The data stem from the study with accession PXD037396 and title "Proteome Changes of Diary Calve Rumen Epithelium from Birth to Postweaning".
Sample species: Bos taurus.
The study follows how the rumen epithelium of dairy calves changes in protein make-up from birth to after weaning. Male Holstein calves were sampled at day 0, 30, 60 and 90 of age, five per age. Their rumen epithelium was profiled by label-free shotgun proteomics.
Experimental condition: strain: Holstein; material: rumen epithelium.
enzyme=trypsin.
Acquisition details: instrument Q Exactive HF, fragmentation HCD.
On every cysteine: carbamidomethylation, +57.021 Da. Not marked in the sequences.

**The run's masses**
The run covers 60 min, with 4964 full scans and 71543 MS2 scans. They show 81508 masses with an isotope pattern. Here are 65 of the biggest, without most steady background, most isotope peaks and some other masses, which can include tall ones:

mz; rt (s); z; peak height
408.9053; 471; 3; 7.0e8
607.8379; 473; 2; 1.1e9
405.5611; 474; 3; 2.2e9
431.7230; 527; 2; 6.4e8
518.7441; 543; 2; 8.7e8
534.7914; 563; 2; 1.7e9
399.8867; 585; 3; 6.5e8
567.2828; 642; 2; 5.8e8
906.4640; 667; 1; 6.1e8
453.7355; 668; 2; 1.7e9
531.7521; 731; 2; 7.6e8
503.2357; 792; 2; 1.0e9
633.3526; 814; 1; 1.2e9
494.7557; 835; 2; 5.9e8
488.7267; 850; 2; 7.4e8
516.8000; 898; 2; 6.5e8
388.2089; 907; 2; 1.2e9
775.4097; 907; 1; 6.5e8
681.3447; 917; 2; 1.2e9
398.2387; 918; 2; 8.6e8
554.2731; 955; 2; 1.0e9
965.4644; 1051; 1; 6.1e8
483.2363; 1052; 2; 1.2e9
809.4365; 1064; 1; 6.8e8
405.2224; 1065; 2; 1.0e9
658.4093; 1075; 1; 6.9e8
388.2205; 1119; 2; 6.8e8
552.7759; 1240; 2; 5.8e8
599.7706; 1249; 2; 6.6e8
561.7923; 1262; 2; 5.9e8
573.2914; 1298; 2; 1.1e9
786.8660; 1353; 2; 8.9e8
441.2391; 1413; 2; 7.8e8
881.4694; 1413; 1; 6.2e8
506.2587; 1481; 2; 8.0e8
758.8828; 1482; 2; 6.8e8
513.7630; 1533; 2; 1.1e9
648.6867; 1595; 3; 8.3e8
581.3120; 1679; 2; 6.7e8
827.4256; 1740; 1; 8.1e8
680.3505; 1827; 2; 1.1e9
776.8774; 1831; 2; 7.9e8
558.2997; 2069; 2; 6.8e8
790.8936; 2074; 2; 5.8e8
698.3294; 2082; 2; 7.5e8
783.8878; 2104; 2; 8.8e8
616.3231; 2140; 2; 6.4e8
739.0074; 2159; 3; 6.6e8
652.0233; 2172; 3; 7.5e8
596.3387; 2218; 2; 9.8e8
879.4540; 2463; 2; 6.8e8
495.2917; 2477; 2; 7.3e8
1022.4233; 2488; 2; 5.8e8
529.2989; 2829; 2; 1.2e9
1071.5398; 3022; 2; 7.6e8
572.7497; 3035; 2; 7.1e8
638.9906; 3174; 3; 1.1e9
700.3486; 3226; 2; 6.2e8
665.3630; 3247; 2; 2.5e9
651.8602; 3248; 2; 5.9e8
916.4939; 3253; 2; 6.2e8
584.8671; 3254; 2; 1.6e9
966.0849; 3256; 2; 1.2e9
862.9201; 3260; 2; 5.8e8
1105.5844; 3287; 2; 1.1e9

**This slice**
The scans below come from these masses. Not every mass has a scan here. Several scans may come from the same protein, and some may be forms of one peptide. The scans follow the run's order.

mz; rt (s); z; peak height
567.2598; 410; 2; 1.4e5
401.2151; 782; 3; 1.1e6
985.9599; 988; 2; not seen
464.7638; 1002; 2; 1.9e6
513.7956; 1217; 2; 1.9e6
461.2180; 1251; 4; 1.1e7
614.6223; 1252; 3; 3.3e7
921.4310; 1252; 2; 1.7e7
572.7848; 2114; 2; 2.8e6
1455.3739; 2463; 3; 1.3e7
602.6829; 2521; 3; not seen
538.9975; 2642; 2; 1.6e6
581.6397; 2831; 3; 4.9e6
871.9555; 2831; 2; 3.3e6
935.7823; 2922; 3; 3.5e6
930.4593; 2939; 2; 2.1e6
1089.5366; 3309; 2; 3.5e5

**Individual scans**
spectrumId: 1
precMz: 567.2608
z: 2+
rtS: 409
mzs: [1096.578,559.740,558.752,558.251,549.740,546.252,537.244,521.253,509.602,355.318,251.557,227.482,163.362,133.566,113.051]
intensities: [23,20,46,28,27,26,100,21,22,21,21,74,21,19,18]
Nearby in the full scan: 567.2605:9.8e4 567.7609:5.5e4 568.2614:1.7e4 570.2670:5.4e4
Likeliest peptide: unassigned

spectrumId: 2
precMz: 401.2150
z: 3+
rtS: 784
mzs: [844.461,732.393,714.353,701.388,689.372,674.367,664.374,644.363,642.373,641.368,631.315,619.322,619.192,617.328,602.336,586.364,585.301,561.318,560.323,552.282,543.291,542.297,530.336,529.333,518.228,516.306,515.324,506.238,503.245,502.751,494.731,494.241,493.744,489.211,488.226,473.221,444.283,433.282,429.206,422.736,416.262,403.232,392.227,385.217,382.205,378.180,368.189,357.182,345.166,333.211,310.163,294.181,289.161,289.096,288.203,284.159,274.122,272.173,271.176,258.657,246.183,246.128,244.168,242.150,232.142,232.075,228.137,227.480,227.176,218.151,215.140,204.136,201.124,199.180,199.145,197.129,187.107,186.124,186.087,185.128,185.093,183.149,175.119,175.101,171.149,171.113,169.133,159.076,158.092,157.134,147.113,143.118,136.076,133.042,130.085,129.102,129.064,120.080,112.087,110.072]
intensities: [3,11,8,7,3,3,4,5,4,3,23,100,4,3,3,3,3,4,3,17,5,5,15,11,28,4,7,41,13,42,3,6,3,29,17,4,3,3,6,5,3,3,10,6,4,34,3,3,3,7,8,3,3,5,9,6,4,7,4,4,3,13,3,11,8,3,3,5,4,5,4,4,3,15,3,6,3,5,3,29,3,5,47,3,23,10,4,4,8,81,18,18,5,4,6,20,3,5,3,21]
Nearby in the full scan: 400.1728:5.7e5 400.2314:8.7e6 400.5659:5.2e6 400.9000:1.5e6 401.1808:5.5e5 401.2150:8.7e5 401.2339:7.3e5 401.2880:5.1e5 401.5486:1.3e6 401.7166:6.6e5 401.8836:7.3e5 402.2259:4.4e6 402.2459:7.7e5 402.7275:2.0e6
Likeliest peptide: QQTARDDVLR, probability 40% or another sequence or form, probability 60%
From: GTPase, IMAP family member 4 (GIMAP4, A0AAF6DMA5), if the peptide is right
Fragment assignments: 112.087 R-NH3 immonium, 158.092 y_1-NH3, 175.119 y_1, 271.176 y_2-NH3, 288.203 y_2, 422.736 y_7++, 429.206 b_4, 585.301 b_5, 617.328 y_5, 844.461 y_7

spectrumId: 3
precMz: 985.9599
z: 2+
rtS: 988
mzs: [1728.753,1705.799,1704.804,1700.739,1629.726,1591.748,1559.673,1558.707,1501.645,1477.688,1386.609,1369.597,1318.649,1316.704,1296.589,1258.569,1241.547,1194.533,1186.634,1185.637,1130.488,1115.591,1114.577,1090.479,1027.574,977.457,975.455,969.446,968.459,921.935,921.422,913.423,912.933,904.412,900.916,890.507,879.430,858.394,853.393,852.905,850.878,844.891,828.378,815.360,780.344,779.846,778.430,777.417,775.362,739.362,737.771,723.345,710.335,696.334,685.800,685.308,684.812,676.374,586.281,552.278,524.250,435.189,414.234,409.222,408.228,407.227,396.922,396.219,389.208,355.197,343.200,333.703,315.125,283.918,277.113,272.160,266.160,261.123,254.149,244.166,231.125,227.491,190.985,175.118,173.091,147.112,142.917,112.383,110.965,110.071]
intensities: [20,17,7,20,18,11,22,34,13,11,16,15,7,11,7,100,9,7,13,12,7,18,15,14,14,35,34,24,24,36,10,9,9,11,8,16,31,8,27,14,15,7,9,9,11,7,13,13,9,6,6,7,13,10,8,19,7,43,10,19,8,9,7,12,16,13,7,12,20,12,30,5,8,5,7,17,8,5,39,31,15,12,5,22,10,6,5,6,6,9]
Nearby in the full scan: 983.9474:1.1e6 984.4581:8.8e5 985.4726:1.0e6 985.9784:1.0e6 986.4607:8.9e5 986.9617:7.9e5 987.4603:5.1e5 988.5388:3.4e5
Likeliest peptide: unidentified

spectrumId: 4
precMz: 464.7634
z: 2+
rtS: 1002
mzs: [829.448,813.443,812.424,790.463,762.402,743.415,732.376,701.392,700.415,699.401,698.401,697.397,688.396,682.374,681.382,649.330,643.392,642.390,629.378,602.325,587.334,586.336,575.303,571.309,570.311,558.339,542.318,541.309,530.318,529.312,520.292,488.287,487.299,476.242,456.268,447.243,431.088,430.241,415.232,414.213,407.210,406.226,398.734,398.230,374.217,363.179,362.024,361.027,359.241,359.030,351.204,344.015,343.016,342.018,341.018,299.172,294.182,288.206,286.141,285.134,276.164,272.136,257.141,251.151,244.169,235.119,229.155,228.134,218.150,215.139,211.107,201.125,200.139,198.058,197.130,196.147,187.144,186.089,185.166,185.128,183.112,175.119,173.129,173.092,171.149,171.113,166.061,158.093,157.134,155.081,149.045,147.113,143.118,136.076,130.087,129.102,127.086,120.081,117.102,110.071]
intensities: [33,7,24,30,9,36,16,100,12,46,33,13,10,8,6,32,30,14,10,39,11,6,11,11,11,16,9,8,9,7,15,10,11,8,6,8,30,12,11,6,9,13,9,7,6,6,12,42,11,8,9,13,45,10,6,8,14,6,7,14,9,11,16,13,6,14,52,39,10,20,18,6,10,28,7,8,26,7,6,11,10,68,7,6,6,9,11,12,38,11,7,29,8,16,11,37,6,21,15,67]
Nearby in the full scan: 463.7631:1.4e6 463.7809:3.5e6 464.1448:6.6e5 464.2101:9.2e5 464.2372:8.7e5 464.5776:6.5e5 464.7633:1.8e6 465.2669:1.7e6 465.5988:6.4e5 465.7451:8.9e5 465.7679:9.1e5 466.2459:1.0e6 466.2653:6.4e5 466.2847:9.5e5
Likeliest peptide: VQVNEALR, probability 99%
From: Family with sequence similarity 151 member B (FAM151B, A0A3Q1N8K4)
Fragment assignments: 158.093 y_1-NH3, 175.119 y_1, 200.139 a_2, 211.107 b_2-NH3, 228.134 b_2, 288.206 y_2, 351.204 y_6++, 359.241 y_3, 406.226 y_7-H2O++, 415.232 y_7++, 488.287 y_4, 602.325 y_5, 701.392 y_6, 812.424 y_7-NH3, 829.448 y_7

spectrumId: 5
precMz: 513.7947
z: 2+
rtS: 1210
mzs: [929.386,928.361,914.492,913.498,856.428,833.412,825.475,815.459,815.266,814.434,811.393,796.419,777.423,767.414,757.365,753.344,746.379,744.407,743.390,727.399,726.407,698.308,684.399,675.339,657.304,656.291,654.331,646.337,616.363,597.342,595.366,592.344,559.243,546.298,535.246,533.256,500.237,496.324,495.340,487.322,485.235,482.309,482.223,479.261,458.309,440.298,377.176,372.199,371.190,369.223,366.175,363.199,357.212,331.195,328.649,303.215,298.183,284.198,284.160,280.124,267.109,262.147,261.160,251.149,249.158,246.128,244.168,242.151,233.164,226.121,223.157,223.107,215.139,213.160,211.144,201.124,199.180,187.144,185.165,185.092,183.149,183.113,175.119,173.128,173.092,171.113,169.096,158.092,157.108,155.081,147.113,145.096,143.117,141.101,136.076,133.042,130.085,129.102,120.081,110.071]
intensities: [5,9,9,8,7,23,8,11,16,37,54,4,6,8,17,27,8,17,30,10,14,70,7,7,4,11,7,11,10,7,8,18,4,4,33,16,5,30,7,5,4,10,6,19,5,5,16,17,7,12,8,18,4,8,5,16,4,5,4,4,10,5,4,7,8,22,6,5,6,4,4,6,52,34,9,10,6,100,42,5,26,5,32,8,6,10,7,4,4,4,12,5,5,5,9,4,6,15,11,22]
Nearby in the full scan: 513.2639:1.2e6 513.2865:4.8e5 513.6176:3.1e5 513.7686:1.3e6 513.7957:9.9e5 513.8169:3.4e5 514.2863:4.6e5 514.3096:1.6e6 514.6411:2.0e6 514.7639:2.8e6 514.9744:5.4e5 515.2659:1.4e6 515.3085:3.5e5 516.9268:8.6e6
Likeliest peptide: IVAPISDSPK, probability 99%
From: 6-phosphogluconolactonase (PGLS, Q2TBQ8)
Fragment assignments: 129.102 y_1-H2O, 130.085 y_1-NH3, 147.113 y_1, 185.165 a_2, 213.160 b_2, 244.168 y_2, 284.198 b_3, 331.195 y_3, 363.199 y_7-H2O++, 372.199 y_7++, 533.256 y_5, 646.337 y_6, 743.390 y_7, 796.419 y_8-H2O, 814.434 y_8, 913.498 y_9

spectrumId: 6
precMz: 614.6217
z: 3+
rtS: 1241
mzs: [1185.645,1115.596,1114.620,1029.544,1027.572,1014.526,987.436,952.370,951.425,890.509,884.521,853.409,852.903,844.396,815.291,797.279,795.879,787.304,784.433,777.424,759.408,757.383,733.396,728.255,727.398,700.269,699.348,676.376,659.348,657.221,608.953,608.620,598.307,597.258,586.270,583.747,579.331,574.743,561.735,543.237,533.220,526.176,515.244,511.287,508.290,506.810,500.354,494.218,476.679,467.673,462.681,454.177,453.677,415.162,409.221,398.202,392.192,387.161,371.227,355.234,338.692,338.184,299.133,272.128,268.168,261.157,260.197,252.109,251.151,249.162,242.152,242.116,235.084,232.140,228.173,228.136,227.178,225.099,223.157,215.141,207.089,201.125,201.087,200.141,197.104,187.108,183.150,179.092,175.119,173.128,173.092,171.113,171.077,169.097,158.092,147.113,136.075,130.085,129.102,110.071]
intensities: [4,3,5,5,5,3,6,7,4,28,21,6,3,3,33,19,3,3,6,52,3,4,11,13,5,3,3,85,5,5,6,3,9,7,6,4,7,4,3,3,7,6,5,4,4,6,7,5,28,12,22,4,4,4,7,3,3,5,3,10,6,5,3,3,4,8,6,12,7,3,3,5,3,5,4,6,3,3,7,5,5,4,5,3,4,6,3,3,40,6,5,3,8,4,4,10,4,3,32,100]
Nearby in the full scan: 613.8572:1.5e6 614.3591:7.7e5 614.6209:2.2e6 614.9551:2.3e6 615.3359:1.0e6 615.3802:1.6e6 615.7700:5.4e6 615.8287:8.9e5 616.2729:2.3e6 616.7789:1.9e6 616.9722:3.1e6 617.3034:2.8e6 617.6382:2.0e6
Likeliest peptide: HNNCMASHLTPAVYAR, probability 99%
From: Creatine kinase U-type, mitochondrial (CKMT1, Q9TTK8)
Fragment assignments: 110.071 H immonium, 136.075 Y immonium, 158.092 y_1-NH3, 169.097 internal PA, 171.113 internal AV, 175.119 y_1, 197.104 internal SH-CO, 207.089 internal SH-H2O, 215.141 internal LT, 223.157 internal HL-CO, 225.099 internal SH, 235.084 b_2-NH3, 251.151 internal HL, 252.109 b_2, 268.168 internal PAV, 338.184 internal SHL, 338.692 y_6++, 392.192 y_3-NH3, 409.221 y_3, 467.673 b_8-H2O++, 476.679 b_8++, 508.290 y_4, 526.176 b_4, 533.220 b_9++, 574.743 b_10-H2O++, 579.331 y_5, 583.747 b_10++, 608.620 prec-H2O+++, 608.953 prec-NH3+++, 657.221 b_5, 659.348 y_6-NH3, 676.376 y_6, 700.269 a_6, 728.255 b_6, 759.408 y_7-H2O, 777.424 y_7, 795.879 y_14++, 797.279 b_7-H2O, 815.291 b_7, 844.396 y_15-NH3++, 852.903 y_15++, 853.409 y_15++ isotope, 890.509 y_8, 952.370 b_8, 1027.572 y_9, 1114.620 y_10, 1185.645 y_11

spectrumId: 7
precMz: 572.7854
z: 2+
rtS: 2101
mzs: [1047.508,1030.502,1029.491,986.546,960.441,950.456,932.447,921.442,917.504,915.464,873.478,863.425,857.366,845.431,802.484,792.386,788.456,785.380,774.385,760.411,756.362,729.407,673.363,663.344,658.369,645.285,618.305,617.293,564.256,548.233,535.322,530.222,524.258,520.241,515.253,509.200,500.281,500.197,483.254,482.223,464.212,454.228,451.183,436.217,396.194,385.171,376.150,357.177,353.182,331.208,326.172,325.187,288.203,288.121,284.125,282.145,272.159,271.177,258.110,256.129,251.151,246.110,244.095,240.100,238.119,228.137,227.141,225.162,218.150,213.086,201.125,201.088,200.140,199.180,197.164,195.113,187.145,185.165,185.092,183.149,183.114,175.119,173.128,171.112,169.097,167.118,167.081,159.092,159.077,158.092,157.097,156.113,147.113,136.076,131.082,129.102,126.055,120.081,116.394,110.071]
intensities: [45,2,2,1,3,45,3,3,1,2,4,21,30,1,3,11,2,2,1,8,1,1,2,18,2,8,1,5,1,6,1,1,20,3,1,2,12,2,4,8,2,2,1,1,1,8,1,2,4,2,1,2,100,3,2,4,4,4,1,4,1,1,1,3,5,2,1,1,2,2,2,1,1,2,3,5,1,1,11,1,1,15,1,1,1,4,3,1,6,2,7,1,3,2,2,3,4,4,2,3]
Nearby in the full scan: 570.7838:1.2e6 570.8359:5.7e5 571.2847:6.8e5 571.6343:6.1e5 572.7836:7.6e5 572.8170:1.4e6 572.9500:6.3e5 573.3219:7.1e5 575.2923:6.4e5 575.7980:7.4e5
Likeliest peptide: PPSAEYPDLR, probability 99%
From: Creatine kinase U-type, mitochondrial (CKMT1, Q9TTK8)
Fragment assignments: 131.082 internal SA-CO, 136.076 Y immonium, 157.097 internal PS-CO, 158.092 y_1-NH3, 159.077 internal SA, 167.081 internal PS-H2O, 167.118 a_2, 175.119 y_1, 185.092 internal PS, 195.113 b_2, 201.088 internal AE, 213.086 internal PD, 238.119 internal PSA-H2O, 256.129 internal PSA, 271.177 y_2-NH3, 282.145 b_3, 288.121 internal SAE, 288.203 y_2, 325.187 a_4, 326.172 internal PDL, 353.182 b_4, 376.150 internal YPD, 385.171 internal PSAE, 451.183 internal SAEY, 454.228 a_5, 464.212 b_5-H2O, 482.223 b_5, 483.254 y_4-NH3, 500.281 y_4, 515.253 y_9-H2O++, 524.258 y_9++, 548.233 internal PSAEY, 617.293 a_6, 645.285 b_6, 663.344 y_5, 792.386 y_6, 857.366 b_8, 863.425 y_7, 932.447 y_8-H2O, 950.456 y_8, 1029.491 y_9-H2O, 1030.502 y_9-H2O isotope, 1047.508 y_9

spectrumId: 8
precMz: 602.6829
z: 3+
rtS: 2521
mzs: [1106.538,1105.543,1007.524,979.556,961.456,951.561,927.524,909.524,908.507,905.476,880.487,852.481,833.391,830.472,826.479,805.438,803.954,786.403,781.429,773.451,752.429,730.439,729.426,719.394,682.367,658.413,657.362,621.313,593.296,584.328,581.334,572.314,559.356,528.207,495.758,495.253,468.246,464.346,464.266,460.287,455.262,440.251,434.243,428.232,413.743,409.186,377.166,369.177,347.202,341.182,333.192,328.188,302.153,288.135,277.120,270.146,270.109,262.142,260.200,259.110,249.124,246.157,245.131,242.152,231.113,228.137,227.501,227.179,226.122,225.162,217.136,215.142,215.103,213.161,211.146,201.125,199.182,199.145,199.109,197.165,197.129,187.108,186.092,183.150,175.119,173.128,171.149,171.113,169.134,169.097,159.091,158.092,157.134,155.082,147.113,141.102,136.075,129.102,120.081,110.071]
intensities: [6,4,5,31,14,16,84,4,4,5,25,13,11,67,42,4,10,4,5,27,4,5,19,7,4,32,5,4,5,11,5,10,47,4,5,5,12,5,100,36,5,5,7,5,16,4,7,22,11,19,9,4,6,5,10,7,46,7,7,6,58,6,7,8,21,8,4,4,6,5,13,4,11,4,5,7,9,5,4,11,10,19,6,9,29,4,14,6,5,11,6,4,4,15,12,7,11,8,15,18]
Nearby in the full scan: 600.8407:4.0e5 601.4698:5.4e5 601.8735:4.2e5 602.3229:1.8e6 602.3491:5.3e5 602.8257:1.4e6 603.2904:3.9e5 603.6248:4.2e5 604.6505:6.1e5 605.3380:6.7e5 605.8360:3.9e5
Likeliest peptide: no reliable match
Seems to contain ions of: EFPGDVVLTAR, charge 2, m/z 602.32; its peaks: 175.119 y_1, 246.157 y_2, 277.120 b_2, 347.202 y_3, 460.287 y_4, 559.356 y_5, 773.451 y_7, 830.472 y_8, 927.524 y_9

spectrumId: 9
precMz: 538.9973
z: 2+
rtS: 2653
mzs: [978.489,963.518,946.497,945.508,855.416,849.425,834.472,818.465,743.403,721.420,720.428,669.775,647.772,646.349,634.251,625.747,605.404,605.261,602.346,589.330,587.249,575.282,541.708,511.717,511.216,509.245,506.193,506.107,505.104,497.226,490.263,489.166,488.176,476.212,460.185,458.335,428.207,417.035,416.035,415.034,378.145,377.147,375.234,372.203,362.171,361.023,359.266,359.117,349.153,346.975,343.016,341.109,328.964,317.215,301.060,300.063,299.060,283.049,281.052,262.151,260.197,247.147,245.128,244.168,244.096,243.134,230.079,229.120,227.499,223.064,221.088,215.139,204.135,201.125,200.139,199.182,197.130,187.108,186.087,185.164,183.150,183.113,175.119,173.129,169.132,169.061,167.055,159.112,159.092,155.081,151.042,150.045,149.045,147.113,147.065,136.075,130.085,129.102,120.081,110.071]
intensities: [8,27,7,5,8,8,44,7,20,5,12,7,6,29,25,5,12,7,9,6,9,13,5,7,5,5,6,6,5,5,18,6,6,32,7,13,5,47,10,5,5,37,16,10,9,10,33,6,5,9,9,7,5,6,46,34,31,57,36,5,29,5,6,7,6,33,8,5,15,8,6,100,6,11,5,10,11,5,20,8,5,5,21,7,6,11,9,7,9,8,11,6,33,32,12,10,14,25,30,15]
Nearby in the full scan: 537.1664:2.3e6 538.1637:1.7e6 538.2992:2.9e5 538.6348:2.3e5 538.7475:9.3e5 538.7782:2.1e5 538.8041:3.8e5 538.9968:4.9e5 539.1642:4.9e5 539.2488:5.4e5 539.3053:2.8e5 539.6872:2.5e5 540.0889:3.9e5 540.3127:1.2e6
Likeliest peptide: no reliable match

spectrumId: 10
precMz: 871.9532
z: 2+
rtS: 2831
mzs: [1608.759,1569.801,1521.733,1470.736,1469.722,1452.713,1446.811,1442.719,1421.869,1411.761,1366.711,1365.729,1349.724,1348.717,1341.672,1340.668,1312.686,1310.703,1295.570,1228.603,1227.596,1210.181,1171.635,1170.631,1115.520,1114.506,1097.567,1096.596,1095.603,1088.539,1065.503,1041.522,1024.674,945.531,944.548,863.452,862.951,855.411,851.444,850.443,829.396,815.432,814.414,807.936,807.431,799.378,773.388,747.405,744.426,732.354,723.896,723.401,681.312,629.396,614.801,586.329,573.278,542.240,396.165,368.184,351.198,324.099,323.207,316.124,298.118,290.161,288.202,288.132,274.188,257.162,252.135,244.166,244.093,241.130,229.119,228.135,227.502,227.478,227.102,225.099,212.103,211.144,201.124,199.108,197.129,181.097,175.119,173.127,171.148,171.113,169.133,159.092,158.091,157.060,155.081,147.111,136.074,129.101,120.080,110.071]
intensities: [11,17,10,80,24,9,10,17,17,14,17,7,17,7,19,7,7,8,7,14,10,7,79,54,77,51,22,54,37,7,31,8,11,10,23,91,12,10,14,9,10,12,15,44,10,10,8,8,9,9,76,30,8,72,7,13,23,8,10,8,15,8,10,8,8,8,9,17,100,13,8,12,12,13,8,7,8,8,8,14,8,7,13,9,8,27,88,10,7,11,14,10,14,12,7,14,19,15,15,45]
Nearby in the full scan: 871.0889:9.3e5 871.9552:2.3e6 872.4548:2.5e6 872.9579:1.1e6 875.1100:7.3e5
Likeliest peptide: EWTRPESLDLLEVR, probability 99%
From: Leukocyte elastase inhibitor (SERPINB1, Q1JPB0)
Fragment assignments: 158.091 y_1-NH3, 159.092 W immonium, 175.119 y_1, 257.162 y_2-NH3, 274.188 y_2, 288.132 a_2, 298.118 b_2-H2O, 316.124 b_2, 542.240 internal PESLD, 573.278 b_4, 629.396 y_5, 744.426 y_6, 799.378 b_6, 807.431 y_13++, 862.951 prec-H2O++, 863.452 prec-NH3++, 944.548 y_8, 1114.506 b_9, 1170.631 y_10, 1227.596 b_10, 1228.603 b_10 isotope, 1312.686 a_11, 1340.668 b_11, 1452.713 b_12-NH3, 1469.722 b_12

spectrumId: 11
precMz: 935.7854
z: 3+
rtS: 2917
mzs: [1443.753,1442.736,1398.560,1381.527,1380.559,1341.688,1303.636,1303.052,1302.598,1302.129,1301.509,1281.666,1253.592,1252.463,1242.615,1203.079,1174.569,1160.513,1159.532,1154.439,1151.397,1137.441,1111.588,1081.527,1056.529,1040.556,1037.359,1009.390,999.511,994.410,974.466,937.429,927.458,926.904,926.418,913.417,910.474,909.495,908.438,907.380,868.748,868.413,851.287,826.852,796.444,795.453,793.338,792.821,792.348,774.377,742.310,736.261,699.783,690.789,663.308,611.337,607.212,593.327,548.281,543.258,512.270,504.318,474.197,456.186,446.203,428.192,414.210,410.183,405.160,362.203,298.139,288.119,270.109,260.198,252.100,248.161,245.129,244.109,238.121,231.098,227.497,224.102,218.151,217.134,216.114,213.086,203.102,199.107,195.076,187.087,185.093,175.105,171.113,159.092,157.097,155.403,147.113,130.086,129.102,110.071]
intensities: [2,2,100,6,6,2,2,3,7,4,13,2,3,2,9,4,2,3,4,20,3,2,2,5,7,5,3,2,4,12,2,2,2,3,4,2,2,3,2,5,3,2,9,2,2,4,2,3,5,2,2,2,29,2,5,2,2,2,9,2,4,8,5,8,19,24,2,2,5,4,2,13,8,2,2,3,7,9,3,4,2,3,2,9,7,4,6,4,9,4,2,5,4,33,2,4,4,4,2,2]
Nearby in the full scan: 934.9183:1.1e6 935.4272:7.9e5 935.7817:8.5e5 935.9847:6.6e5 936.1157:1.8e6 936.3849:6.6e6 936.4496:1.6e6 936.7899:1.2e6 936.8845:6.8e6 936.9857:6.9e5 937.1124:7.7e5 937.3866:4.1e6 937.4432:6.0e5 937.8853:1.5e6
Likeliest peptide: TTPTGWTLDQCIQTGVDNPGHPFIK plus a sodium ion in place of a proton (+21.982 Da), site not determined, probability 75% or another sequence or form, probability 25%
From: Creatine kinase U-type, mitochondrial (CKMT1, Q9TTK8), if the peptide is right
Fragment assignments: 110.071 H immonium, 129.102 y_1-H2O, 130.086 y_1-NH3, 147.113 y_1, 159.092 W immonium, 175.105 a_2, 185.093 b_2-H2O, 203.102 b_2, 260.198 y_2, 504.318 y_4, 795.453 y_7, 909.495 y_8, 974.466 y_17++, 1081.527 y_19++, 1174.569 y_20++, 1203.079 y_21++, 1253.592 y_22++, 1281.666 y_12, 1302.129 y_23++

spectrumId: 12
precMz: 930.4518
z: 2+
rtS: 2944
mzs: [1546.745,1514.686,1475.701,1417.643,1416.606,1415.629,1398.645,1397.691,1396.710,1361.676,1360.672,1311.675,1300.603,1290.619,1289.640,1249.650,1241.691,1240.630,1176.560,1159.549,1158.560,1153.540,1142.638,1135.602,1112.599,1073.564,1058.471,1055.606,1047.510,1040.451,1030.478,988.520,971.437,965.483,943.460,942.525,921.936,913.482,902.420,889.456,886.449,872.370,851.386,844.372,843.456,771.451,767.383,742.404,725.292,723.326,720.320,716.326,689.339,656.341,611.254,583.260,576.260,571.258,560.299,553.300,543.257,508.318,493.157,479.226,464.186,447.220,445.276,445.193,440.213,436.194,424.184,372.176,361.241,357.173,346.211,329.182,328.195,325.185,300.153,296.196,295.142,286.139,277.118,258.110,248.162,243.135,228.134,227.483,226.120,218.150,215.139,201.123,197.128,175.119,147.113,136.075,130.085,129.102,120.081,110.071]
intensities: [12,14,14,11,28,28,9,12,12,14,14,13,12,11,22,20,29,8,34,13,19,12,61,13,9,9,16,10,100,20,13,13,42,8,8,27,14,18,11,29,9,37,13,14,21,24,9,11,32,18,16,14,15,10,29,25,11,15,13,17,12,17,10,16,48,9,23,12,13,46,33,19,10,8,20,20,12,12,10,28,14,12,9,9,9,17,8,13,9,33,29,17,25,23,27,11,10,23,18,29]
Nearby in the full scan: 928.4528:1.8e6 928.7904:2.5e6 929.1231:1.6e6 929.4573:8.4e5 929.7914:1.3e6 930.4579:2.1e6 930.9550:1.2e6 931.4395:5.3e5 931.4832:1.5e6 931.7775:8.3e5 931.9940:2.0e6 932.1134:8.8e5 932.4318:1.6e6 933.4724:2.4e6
Likeliest peptide: [-17.0265]-QTNHFNFVSLEDVQAK, probability 99%
From: Serpin domain-containing protein (LOC519132, A0AAA9SCI0)
Fragment assignments: 110.071 H immonium, 120.081 F immonium, 129.102 y_1-H2O, 130.085 y_1-NH3, 147.113 y_1, 201.123 y_2-NH3, 218.150 y_2, 328.195 y_3-H2O, 329.182 y_3-NH3, 346.211 y_3, 436.194 a_4, 445.193 internal SLED, 445.276 y_4, 464.186 b_4, 560.299 y_5, 583.260 a_5, 611.254 b_5, 689.339 y_6, 725.292 b_6, 767.383 y_13++, 844.372 a_7, 872.370 b_7, 889.456 y_8, 921.936 prec-NH3++, 971.437 b_8, 988.520 y_9, 1030.478 a_9, 1040.451 b_9-H2O, 1058.471 b_9, 1135.602 y_10, 1153.540 b_10-H2O, 1249.650 y_11, 1300.603 b_11, 1396.710 y_12, 1415.629 b_12, 1514.686 b_13

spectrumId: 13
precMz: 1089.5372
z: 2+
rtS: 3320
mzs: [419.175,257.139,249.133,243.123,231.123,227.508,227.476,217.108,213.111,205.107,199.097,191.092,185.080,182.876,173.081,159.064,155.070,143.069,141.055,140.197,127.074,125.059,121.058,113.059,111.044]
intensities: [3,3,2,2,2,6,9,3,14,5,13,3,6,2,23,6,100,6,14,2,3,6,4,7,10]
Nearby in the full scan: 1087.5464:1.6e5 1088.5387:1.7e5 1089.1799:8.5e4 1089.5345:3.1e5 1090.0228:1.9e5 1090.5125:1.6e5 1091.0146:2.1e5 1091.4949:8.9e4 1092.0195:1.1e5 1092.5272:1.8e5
Likeliest peptide: no reliable match

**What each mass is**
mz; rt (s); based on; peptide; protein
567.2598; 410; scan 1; unlabelled; -
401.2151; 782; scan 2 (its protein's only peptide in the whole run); QQTARDDVLR (only a guess); GIMAP4, if the peptide is right (rests on one peptide)
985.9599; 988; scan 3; unlabelled; -
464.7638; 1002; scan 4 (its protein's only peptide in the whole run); VQVNEALR; FAM151B (rests on one peptide)
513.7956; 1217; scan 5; IVAPISDSPK; PGLS
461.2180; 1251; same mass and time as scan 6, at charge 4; HNNCMASHLTPAVYAR; CKMT1
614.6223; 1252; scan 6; HNNCMASHLTPAVYAR; CKMT1
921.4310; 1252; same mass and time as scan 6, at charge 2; HNNCMASHLTPAVYAR; CKMT1
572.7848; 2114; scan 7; PPSAEYPDLR; CKMT1
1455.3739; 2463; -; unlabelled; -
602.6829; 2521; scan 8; unlabelled; -
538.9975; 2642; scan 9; unlabelled; -
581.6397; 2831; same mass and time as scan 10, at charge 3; EWTRPESLDLLEVR; SERPINB1
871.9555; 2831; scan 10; EWTRPESLDLLEVR; SERPINB1
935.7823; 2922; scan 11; TTPTGWTLDQCIQTGVDNPGHPFIK, carrying a sodium ion in place of a proton (+21.982 Da) at an undetermined site (uncertain); CKMT1, if the peptide is right
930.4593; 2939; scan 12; [-17.0265]-QTNHFNFVSLEDVQAK; Serpin domain-containing protein (A0AAA9SCI0)
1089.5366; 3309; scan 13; unlabelled; -

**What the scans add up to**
- Scans 6 and 7: 2 peptides of Creatine kinase U-type, mitochondrial (CKMT1, Q9TTK8). These scans cover residues 48-57 and 59-74 of its 416 residues. Scan 11 may belong here too.